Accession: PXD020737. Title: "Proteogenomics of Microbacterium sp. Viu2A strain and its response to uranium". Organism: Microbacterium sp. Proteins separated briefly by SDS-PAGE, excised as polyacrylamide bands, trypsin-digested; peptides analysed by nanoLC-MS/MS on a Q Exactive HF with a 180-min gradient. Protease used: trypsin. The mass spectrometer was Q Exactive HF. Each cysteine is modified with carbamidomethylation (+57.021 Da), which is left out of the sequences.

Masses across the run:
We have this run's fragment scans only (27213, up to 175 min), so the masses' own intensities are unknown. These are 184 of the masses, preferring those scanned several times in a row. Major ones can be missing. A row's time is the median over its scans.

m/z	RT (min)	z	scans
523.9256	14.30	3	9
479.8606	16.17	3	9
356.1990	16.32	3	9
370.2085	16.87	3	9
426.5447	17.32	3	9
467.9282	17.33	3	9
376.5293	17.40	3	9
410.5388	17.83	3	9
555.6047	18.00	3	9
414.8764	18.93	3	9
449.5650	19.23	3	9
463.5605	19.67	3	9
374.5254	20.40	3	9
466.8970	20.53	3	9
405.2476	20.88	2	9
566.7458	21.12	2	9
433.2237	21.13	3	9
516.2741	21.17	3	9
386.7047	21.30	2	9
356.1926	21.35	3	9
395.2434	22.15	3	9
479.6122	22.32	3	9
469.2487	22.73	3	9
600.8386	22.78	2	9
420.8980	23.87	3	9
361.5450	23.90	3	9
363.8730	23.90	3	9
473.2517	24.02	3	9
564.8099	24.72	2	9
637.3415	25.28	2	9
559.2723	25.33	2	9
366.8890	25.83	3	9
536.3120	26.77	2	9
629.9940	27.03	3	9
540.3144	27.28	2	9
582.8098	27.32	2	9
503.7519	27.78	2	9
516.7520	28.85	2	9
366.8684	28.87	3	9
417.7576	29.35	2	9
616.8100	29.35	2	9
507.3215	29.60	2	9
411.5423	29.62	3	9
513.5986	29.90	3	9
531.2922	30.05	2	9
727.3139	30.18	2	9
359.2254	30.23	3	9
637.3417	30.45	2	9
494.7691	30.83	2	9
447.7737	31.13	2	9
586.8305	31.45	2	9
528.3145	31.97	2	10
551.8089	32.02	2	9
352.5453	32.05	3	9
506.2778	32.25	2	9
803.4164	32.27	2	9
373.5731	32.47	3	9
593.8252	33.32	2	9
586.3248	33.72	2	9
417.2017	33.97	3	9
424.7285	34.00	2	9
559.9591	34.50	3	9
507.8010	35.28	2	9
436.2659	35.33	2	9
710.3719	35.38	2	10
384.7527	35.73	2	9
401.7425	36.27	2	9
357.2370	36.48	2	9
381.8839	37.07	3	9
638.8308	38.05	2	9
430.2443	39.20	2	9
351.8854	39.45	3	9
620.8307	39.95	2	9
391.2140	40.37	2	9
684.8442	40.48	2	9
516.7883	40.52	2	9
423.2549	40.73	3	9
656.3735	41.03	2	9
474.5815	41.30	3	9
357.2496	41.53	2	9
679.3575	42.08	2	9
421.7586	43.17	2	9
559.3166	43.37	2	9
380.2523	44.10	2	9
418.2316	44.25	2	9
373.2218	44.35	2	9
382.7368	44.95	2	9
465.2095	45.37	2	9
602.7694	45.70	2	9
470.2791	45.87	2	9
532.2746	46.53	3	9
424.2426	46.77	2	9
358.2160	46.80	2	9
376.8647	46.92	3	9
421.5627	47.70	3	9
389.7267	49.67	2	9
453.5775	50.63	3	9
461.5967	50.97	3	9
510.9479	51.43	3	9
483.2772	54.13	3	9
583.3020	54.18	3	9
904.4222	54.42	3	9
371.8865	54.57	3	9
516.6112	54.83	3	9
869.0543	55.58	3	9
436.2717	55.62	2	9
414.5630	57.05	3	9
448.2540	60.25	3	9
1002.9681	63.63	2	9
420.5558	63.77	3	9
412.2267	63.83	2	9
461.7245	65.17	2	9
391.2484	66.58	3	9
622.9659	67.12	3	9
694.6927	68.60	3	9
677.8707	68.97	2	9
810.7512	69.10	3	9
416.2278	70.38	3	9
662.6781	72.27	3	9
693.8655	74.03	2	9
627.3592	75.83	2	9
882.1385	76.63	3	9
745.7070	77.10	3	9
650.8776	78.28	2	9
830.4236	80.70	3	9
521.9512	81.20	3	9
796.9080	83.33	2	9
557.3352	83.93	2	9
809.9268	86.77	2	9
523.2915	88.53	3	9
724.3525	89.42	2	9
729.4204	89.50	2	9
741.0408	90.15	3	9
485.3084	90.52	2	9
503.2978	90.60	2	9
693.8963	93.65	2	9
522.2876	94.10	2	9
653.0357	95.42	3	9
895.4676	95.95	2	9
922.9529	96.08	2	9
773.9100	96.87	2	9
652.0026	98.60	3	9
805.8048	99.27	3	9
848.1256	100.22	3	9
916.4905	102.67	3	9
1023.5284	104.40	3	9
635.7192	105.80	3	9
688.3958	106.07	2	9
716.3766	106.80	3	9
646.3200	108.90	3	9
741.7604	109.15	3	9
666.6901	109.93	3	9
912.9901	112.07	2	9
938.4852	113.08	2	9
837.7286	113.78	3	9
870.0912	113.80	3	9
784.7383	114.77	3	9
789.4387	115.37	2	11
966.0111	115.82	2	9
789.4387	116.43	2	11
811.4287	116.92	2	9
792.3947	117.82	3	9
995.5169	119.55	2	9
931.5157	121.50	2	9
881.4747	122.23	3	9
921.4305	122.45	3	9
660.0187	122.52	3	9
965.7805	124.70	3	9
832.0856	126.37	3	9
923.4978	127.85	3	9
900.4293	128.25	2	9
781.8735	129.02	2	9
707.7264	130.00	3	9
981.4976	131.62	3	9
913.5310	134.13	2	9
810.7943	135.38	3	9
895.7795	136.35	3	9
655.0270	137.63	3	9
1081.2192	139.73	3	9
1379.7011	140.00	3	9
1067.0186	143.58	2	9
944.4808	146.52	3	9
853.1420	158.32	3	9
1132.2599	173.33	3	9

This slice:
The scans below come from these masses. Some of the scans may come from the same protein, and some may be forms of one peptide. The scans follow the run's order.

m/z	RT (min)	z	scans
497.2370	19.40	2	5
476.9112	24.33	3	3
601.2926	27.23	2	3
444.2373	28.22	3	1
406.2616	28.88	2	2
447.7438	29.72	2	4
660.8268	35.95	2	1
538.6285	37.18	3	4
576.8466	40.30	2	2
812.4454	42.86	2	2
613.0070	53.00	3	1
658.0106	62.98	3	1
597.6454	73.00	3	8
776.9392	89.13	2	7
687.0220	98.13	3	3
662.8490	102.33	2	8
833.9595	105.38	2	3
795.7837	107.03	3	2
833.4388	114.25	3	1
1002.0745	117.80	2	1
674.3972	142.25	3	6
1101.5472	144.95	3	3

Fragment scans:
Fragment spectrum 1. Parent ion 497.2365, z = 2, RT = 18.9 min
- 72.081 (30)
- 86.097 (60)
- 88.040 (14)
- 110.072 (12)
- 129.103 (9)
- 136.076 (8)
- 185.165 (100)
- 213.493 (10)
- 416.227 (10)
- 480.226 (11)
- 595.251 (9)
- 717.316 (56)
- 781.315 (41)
Ion assignments: 480.226 (y4), 595.251 (y5 +D), 781.315 (y7 +DA), 416.227 (y4-64), 717.316 (y7-64), 185.165 (a2), 72.081 (V immonium), 86.097 (L/I immonium), 88.040 (D immonium)
Candidate peptides:
1. VIDADTGM(ox)R (90%)

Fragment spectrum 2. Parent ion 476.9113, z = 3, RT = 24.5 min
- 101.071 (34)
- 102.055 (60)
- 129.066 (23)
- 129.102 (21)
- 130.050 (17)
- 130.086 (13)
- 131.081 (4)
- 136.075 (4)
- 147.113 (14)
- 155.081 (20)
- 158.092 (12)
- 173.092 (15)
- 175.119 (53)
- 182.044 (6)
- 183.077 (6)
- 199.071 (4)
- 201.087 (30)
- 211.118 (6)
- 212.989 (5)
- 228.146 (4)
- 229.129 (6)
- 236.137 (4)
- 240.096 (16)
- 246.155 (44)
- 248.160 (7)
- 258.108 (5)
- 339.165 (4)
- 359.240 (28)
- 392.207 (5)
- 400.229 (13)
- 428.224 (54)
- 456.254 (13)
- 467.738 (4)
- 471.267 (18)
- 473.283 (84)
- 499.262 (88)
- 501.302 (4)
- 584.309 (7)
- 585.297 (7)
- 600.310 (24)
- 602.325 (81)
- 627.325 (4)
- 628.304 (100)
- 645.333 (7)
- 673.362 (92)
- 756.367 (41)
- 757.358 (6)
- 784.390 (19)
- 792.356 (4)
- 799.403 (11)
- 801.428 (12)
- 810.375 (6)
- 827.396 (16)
Ion assignments: 175.119 (y1 +R), 246.155 (y2 +A), 359.240 (y3 +L), 473.283 (y4 +N), 602.325 (y5 +E), 673.362 (y6 +A), 801.428 (y7 +Q), 228.146 (b2 +AR), 428.224 (b4 +AE), 499.262 (b5 +A), 628.304 (b6 +E), 756.367 (b7 +Q), 827.396 (b8 +A), 158.092 (y1-17), 229.129 (y2-17), 456.254 (y4-17), 584.309 (y5-18), 585.297 (y5-17), 784.390 (y7-17), 392.207 (y7-18^2), 211.118 (b2-17), 810.375 (b8-17), 400.229 (a4), 471.267 (a5), 600.310 (a6), 799.403 (a8), 173.092 (int(AE-28)), 183.077 (int(AE-18)), 201.087 (int(AE)), 240.096 (int(EQ-18)), 258.108 (int(EQ)), 101.071 (Q immonium), 102.055 (E immonium)
Candidate peptides:
1. ARAEAEQAENLAR (99%)

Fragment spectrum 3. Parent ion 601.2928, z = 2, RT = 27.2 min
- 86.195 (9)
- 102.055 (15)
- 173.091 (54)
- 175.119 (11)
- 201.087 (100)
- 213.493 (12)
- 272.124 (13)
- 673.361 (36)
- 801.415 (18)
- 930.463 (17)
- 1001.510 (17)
Against scan 2, the neutral mass is about 227.14 Da lighter. The peaks in common include that scan's y1, y6 and y7. Shifted by that mass: scan 2's b4 to 201.087 (b2 here), b5 to 272.124 (b3 here).
Ion assignments: 175.119 (y1 +R), 673.361 (y6), 801.415 (y7 +Q), 930.463 (y8 +E), 201.087 (b2 +AE), 272.124 (b3 +A), 173.091 (a2), 102.055 (E immonium)
Candidate peptides:
1. AEAEQAENLAR (99%)

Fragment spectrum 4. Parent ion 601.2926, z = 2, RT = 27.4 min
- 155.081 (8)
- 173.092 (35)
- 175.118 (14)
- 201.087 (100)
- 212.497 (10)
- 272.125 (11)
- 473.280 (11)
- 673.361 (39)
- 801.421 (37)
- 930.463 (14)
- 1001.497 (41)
Same precursor as scan 3 and at about the same time. Recurring here: scan 3's b2, b3, y1, y6, y7 and y8.
Ion assignments: 175.118 (y1 +R), 473.280 (y4 +NLA), 673.361 (y6 +AE), 801.421 (y7 +Q), 930.463 (y8 +E), 1001.497 (y9 +A), 201.087 (b2 +AE), 272.125 (b3 +A), 173.092 (a2)
Candidate peptides:
1. AEAEQAENLAR (99%)

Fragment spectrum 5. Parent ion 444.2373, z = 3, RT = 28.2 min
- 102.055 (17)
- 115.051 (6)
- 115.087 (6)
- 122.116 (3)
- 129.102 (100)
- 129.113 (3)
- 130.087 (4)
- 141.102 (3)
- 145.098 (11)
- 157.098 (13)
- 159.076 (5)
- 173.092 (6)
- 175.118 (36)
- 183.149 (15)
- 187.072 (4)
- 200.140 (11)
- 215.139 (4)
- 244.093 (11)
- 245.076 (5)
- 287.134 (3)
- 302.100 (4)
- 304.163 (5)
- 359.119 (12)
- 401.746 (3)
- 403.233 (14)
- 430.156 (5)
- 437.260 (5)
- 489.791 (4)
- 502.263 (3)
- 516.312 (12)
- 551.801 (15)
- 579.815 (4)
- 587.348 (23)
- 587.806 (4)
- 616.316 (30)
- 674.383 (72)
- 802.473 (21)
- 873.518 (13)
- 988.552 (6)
Ion assignments: 175.118 (y1 +R), 304.163 (y2 +E), 403.233 (y3 +V), 516.312 (y4 +L), 587.348 (y5 +A), 674.383 (y6 +S), 802.473 (y7 +K), 401.746 (y7^2), 873.518 (y8 +A), 437.260 (y8^2), 988.552 (y9 +D), 587.806 (y11^2 +GE), 616.316 (y12^2 +G), 157.098 (b2 +VG), 287.134 (y2-17), 129.102 (a2), 115.051 (int(GG)), 159.076 (int(SA)), 187.072 (int(GE)), 200.140 (int(AK)), 244.093 (int(GGE)), 245.076 (int(ED)), 302.100 (int(GED)), 359.119 (int(GGED)), 102.055 (E immonium), 129.113 (R immonium)
Candidate peptides:
1. VGGEDAKSALVER (99%)

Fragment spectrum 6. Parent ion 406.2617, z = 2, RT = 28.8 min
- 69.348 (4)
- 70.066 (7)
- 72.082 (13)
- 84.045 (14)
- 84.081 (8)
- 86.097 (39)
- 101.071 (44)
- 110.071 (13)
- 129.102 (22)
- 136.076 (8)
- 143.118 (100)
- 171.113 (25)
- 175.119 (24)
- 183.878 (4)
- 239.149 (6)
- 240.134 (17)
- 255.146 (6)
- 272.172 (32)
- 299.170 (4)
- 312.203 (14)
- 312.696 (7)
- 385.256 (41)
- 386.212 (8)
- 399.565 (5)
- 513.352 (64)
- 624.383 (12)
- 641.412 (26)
Ion assignments: 175.119 (y1 +R), 385.256 (y3 +PL), 513.352 (y4 +K), 641.412 (y6 +AG), 171.113 (b2 +GL), 299.170 (b4 +AG), 624.383 (y6-17), 312.696 (y6-17^2), 143.118 (a2), 70.066 (P immonium), 84.081 (K-17 immonium), 86.097 (L/I immonium)
Candidate peptides:
1. GLAGKPLR (98%)

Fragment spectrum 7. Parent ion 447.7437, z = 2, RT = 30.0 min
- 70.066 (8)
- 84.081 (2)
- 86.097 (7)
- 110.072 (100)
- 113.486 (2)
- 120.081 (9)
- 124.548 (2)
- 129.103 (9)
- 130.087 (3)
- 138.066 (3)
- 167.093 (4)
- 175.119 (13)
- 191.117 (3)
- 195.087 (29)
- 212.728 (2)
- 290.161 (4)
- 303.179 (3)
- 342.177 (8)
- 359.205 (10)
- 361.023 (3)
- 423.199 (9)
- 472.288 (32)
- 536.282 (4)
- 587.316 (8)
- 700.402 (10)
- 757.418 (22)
Ion assignments: 175.119 (y1 +R), 359.205 (y3 +PS), 472.288 (y4 +I), 587.316 (y5 +D), 700.402 (y6 +L), 757.418 (y7 +G), 195.087 (b2 +HG), 423.199 (b4 +LD), 536.282 (b5 +I), 342.177 (y3-17), 290.161 (b3-18), 167.093 (a2), 70.066 (P immonium), 86.097 (L/I immonium), 110.072 (H immonium)
Candidate peptides:
1. HGLDIPSR (99%)

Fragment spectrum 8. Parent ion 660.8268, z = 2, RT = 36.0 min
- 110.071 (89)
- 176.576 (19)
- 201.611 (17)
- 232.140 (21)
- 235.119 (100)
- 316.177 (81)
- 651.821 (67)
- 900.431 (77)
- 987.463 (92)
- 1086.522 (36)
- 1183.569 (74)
Ion assignments: 232.140 (y2 +GR), 900.431 (y8), 987.463 (y9 +S), 1086.522 (y10 +V), 235.119 (b2 +HP), 316.177 (b3-18), 651.821 (prec-18^2), 110.071 (H immonium)
Candidate peptides:
1. HPVSPWGQAEGR (90%)

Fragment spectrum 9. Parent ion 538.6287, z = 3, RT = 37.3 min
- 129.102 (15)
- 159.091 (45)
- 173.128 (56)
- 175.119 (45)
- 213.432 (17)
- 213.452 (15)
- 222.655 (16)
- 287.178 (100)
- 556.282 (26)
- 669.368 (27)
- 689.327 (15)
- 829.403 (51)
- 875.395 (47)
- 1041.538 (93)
Ion assignments: 175.119 (y1 +R), 222.655 (y3^2 +RI), 287.178 (y4^2 +E), 556.282 (b5), 669.368 (b6 +L), 1041.538 (b10), 829.403 (y7-17)
Candidate peptides:
1. RAEQALVSADERIR (90%)

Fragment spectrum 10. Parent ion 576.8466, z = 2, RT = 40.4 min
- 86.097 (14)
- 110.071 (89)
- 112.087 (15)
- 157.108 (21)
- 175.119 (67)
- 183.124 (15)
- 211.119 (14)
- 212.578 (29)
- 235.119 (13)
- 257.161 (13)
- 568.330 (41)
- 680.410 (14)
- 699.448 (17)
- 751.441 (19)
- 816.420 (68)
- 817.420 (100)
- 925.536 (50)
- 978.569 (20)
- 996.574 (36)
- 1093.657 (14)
Ion assignments: 175.119 (y1 +R), 699.448 (y6), 925.536 (y8 +PE), 996.574 (y9 +A), 680.410 (b6), 751.441 (b7 +A), 978.569 (b9 +QV), 157.108 (y1-18), 257.161 (y2-17), 211.119 (b2-17), 568.330 (prec-17^2), 86.097 (L/I immonium), 112.087 (R-17 immonium)
Candidate peptides:
1. RAPEIIAQVR (99%)

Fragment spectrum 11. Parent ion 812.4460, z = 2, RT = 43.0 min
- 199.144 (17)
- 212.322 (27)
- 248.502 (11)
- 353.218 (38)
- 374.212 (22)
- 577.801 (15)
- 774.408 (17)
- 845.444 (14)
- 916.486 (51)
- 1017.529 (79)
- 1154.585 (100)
Ion assignments: 374.212 (y3 +AQR), 774.408 (y7), 845.444 (y8 +A), 916.486 (y9 +A), 1017.529 (y10 +T), 1154.585 (y11 +H), 577.801 (y11^2), 199.144 (b2 +VV), 353.218 (b4-18)
Candidate peptides:
1. VVATVHTAAALTDAQR (90%)

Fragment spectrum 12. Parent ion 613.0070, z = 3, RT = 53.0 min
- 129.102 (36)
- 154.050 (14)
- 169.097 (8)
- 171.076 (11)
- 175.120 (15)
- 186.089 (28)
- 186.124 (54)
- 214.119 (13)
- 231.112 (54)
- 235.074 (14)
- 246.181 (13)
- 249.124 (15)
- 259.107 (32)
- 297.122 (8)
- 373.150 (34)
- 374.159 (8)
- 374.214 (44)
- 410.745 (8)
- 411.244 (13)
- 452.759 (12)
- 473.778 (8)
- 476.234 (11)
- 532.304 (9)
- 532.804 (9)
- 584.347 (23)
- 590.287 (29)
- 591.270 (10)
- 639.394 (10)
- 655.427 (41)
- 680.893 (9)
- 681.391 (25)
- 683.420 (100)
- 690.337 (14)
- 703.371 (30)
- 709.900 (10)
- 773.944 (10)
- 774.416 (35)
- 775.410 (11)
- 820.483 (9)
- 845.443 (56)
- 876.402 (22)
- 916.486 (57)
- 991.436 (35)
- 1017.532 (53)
Against scan 11, this peptide measures about 213.12 Da heavier. Recurring here: that scan's y3, y7, y8, y9 and y10.
Ion assignments: 175.120 (y1 +R), 374.214 (y3 +AQ), 590.287 (y5 +TD), 703.371 (y6 +L), 774.416 (y7 +A), 845.443 (y8 +A), 916.486 (y9 +A), 1017.532 (y10 +T), 584.347 (b6), 683.420 (b7 +V), 820.483 (b8 +H), 410.745 (b8^2), 532.304 (b11^2 +TAA), 452.759 (b9-17^2), 655.427 (a7), 214.119 (int(AAA)), 532.804 (b11^2 13C)
Candidate peptides:
1. GRVVATVHTAAALTDAQR (99%)

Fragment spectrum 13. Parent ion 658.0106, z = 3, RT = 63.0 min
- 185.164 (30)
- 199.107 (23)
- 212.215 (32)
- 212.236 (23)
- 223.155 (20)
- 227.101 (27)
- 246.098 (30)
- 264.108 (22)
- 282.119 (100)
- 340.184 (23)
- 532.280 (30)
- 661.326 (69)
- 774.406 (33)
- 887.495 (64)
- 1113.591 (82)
Ion assignments: 532.280 (y5), 661.326 (y6 +E), 774.406 (y7 +L), 887.495 (y8 +L), 1113.591 (y10 +PE), 282.119 (b3 +GSH), 264.108 (b3-18), 199.107 (int(PE-28)), 227.101 (int(PE)), 340.184 (int(PEL))
Candidate peptides:
1. GSHIVLDHPELLEATQGR (90%)

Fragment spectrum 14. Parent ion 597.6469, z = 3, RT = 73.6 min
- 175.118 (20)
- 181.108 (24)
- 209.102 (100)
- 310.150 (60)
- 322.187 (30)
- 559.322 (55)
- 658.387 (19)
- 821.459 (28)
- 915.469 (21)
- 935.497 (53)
Ion assignments: 175.118 (y1 +R), 559.322 (y5), 658.387 (y6 +V), 821.459 (y7 +Y), 935.497 (y8 +N), 310.150 (b3 +TAH), 181.108 (int(AH-28)), 209.102 (int(AH)), 322.187 (int(HAL))
Candidate peptides:
1. TAHPGAHALNYVEAIAR (90%)

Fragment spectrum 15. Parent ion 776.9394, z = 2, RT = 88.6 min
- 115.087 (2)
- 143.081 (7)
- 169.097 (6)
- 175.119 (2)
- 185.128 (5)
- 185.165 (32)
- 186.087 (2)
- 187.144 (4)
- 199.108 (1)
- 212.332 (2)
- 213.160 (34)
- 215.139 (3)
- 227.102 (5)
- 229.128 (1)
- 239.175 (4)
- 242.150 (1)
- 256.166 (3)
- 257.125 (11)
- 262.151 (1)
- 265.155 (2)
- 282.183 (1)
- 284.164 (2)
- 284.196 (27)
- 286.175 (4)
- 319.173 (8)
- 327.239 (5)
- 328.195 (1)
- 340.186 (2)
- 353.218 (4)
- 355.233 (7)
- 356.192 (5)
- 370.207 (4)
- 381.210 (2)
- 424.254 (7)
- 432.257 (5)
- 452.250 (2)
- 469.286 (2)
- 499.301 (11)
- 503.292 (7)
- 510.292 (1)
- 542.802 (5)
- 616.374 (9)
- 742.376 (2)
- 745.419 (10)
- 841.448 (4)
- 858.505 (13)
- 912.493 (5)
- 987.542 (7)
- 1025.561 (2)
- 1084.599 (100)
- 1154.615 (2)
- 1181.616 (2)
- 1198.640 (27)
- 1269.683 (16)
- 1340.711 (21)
Ion assignments: 175.119 (y1 +R), 262.151 (y2 +S), 319.173 (y3 +G), 432.257 (y4 +L), 503.292 (y5 +A), 616.374 (y6 +L), 745.419 (y7 +E), 858.505 (y8 +L), 987.542 (y9 +E), 1084.599 (y10 +P), 542.802 (y10^2), 1198.640 (y11 +N), 1269.683 (y12 +A), 1340.711 (y13 +A), 213.160 (b2 +VI), 284.196 (b3 +A), 355.233 (b4 +A), 1181.616 (y11-17), 452.250 (b5-17), 185.165 (a2), 327.239 (a4), 115.087 (int(AA-28)), 143.081 (int(AA)), 185.128 (int(IA)), 186.087 (int(AN)), 199.108 (int(PE-28)), 227.102 (int(PE)), 242.150 (int(ALG)), 256.166 (int(IAA)), 257.125 (int(AAN)), 340.186 (int(PEL)), 370.207 (int(IAAN))
Candidate peptides:
1. VIAANPELELALGSR (99%)

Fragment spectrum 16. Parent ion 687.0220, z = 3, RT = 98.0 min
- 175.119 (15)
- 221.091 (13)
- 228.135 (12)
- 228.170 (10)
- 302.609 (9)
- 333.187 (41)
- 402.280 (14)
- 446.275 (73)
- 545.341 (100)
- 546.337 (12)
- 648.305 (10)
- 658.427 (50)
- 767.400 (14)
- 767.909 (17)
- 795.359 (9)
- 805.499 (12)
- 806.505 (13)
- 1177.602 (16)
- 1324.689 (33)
Ion assignments: 175.119 (y1 +R), 333.187 (y3 +SA), 446.275 (y4 +L), 545.341 (y5 +V), 658.427 (y6 +L), 805.499 (y7 +F), 1177.602 (y11), 1324.689 (y12 +F), 221.091 (b2 +YG), 767.909 (y14-17^2), 228.170 (int(VK))
Candidate peptides:
1. YGGTEVKFGADEFLVLSAR (99%)

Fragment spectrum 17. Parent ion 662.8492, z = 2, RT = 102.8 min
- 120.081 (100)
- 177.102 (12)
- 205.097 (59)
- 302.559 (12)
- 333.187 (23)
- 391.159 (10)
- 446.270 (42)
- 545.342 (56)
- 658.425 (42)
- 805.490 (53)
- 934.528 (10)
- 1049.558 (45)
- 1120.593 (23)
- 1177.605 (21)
Relative to scan 16, this peptide measures about 734.36 Da lighter. Shared peaks include scan 16's y3, y4, y5, y6, y7 and y11.
Ion assignments: 333.187 (y3 +SAR), 446.270 (y4 +L), 545.342 (y5 +V), 658.425 (y6 +L), 805.490 (y7 +F), 934.528 (y8 +E), 1049.558 (y9 +D), 1120.593 (y10 +A), 1177.605 (y11 +G), 205.097 (b2 +FG), 391.159 (b4 +AD), 177.102 (a2), 120.081 (F immonium)
Candidate peptides:
1. FGADEFLVLSAR (99%)

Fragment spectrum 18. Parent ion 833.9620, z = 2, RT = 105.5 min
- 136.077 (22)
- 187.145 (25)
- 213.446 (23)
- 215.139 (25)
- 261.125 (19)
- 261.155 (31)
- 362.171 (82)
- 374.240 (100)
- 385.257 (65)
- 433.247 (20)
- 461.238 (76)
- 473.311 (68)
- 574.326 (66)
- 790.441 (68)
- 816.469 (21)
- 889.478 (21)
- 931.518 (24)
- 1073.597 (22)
Ion assignments: no ion series assigned
Candidate peptides: none found

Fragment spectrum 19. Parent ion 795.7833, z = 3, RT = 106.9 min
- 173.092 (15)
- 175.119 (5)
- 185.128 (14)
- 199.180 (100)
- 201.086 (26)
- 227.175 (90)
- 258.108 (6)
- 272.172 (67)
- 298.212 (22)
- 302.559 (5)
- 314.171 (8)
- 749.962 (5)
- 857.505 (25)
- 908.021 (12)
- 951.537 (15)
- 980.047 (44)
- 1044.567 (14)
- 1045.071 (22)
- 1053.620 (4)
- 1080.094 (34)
Ion assignments: 175.119 (y1 +R), 272.172 (y2 +P), 857.505 (y16^2), 908.021 (y17^2 +T), 951.537 (y18^2 +S), 980.047 (y19^2 +G), 1044.567 (y20^2 +E), 1080.094 (y21^2 +A), 227.175 (b2 +LL), 298.212 (b3 +A), 199.180 (a2), 173.092 (int(AT)), 185.128 (int(LA)), 201.086 (int(AE)), 258.108 (int(AEG)), 314.171 (int(LAE)), 1045.071 (y20^2 13C)
Candidate peptides:
1. LLAEGSTGSATTLIITSLVREPR (90%)

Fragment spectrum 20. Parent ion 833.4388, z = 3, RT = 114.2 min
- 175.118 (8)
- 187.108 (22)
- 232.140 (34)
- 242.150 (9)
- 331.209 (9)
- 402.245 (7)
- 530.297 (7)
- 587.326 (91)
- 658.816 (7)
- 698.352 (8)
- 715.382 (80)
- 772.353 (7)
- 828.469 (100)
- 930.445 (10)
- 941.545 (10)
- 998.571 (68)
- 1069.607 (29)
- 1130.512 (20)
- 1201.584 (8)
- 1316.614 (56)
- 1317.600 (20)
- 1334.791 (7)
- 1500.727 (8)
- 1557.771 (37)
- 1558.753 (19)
Ion assignments: 175.118 (y1 +R), 232.140 (y2 +G), 331.209 (y3 +V), 402.245 (y4 +A), 530.297 (y5 +Q), 587.326 (y6 +G), 715.382 (y7 +Q), 828.469 (y8 +I), 941.545 (y9 +I), 998.571 (y10 +G), 1069.607 (y11 +A), 187.108 (b2 +SV), 772.353 (b7), 930.445 (b9 +SA), 1201.584 (b12 +TGL), 1316.614 (b13 +D), 658.816 (b13^2), 1500.727 (b15 +LA), 1557.771 (b16 +G), 698.352 (y7-17), 242.150 (int(IQ))
Candidate peptides:
1. SVFDSVHSATGLDLAGIIQGQAVGR (99%)

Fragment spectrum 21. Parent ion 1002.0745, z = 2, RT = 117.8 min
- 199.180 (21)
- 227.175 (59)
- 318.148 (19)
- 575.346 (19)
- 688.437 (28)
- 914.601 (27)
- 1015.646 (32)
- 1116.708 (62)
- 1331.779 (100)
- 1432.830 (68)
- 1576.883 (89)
Ion assignments: 575.346 (y5), 688.437 (y6 +I), 914.601 (y8 +LI), 1015.646 (y9 +T), 1116.708 (y10 +T), 1331.779 (y13 +GSA), 1432.830 (y14 +T), 1576.883 (y16 +GS), 227.175 (b2 +LL), 199.180 (a2)
Candidate peptides:
1. LLAEGSTGSATTLIITSLVR (90%)

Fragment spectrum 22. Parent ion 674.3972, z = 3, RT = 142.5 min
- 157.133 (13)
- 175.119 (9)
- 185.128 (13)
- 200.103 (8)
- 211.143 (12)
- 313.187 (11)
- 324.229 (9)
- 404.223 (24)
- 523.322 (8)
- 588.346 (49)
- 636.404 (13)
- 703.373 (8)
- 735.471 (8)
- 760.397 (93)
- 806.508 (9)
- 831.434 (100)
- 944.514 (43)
Ion assignments: 175.119 (y1 +R), 404.223 (y3 +TQ), 588.346 (y5 +AL), 703.373 (y6 +D), 760.397 (y7 +G), 831.434 (y8 +A), 944.514 (y9 +I), 185.128 (b2 +IA), 313.187 (b3 +Q), 523.322 (b5 +PL), 636.404 (b6 +I), 735.471 (b7 +V), 806.508 (b8 +A), 157.133 (a2), 200.103 (int(AQ)), 211.143 (int(PL)), 324.229 (int(PLI))
Candidate peptides:
1. IAQPLIVAASLIAGDALTQR (99%)

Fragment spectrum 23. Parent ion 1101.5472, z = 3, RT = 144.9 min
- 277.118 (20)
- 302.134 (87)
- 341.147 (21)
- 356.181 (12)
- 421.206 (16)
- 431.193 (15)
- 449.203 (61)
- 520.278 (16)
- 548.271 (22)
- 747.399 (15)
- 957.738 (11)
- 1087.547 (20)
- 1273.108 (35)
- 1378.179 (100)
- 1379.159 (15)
Ion assignments: 1273.108 (y23^2), 1378.179 (y25^2 +PL), 302.134 (b3 +TAE), 449.203 (b4 +F), 548.271 (b5 +V), 431.193 (b4-18), 421.206 (a4), 520.278 (a5), 277.118 (int(EF)), 341.147 (int(PEN))
Candidate peptides:
1. TAEFVPLPENPAAFVSGMLEDLRNNQGTER (60%)

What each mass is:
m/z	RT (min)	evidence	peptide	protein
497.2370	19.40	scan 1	VIDADTGM(ox)R	[acyl-carrier-protein] S-malonyltransferase (A0A4Y4B8K9)
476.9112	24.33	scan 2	ARAEAEQAENLAR	Flotillin (A0A4Y4BDU8)
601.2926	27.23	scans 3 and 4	AEAEQAENLAR	Flotillin (A0A4Y4BDU8)
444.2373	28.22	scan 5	VGGEDAKSALVER	atpH
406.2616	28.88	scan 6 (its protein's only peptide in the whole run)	GLAGKPLR	Iron-sulfur cluster carrier protein (A0A4Y3QNR0) (rests on one peptide)
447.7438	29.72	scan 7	HGLDIPSR	Glycerol-3-phosphate dehydrogenase/oxidase (A0AAD3X6D5)
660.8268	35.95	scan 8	HPVSPWGQAEGR	rplB
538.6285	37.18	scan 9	RAEQALVSADERIR	Uncharacterized protein (A0ACD4B225)
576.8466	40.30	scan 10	RAPEIIAQVR	Uncharacterized protein (A0ACD4B225)
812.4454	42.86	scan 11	VVATVHTAAALTDAQR	atpH
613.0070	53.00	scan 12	GRVVATVHTAAALTDAQR	atpH
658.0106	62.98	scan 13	GSHIVLDHPELLEATQGR	Glycerol-3-phosphate dehydrogenase/oxidase (A0AAD3X6D5)
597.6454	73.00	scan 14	TAHPGAHALNYVEAIAR	Glycerol-3-phosphate dehydrogenase/oxidase (A0AAD3X6D5)
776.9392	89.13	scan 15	VIAANPELELALGSR	atpH
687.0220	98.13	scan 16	YGGTEVKFGADEFLVLSAR	groES
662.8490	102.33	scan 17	FGADEFLVLSAR	groES
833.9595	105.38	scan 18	unlabelled	-
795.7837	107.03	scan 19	LLAEGSTGSATTLIITSLVREPR	atpH
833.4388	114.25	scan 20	SVFDSVHSATGLDLAGIIQGQAVGR	Flotillin (A0A4Y4BDU8)
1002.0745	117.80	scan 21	LLAEGSTGSATTLIITSLVR	atpH
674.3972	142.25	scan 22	IAQPLIVAASLIAGDALTQR	[acyl-carrier-protein] S-malonyltransferase (A0A4Y4B8K9)
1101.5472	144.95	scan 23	TAEFVPLPENPAAFVSGMLEDLRNNQGTER (uncertain)	sdhA, if the peptide is right

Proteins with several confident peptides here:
- Scans 1 and 22: 2 peptides of [acyl-carrier-protein] S-malonyltransferase (MLI01_20040, A0A4Y4B8K9, Microbacterium maritypicum). These scans cover residues 73-92 and 116-124 of its 321 residues.
- Scans 2, 3, 4 and 20: 3 peptides of Flotillin (MLI01_29580, A0A4Y4BDU8, Microbacterium maritypicum). These scans cover residues 268-280 and 474-498 of its 534 residues.
- Scans 5, 11, 12, 15, 19 and 21: 6 peptides of ATP synthase subunit delta (atpH, A0AAD3ZZS2, Microbacterium maritypicum). These scans cover residues 121-171 and 191-208 of its 263 residues.
- Scans 7, 13 and 14: 3 peptides of Glycerol-3-phosphate dehydrogenase/oxidase (F6W70_07620, A0AAD3X6D5, Microbacterium maritypicum). These scans cover residues 206-222, 272-289 and 559-566 of its 569 residues.
- Scans 9 and 10: 2 peptides of Uncharacterized protein (NMQ05_11275, A0ACD4B225, Microbacterium maritypicum). These scans cover residues 25-38 and 125-134 of its 442 residues.
- Scans 16 and 17: 2 peptides of Co-chaperone GroES (groES, A0ACD4B8W6, Microbacterium maritypicum). These scans cover residues 72-90 of its 98 residues.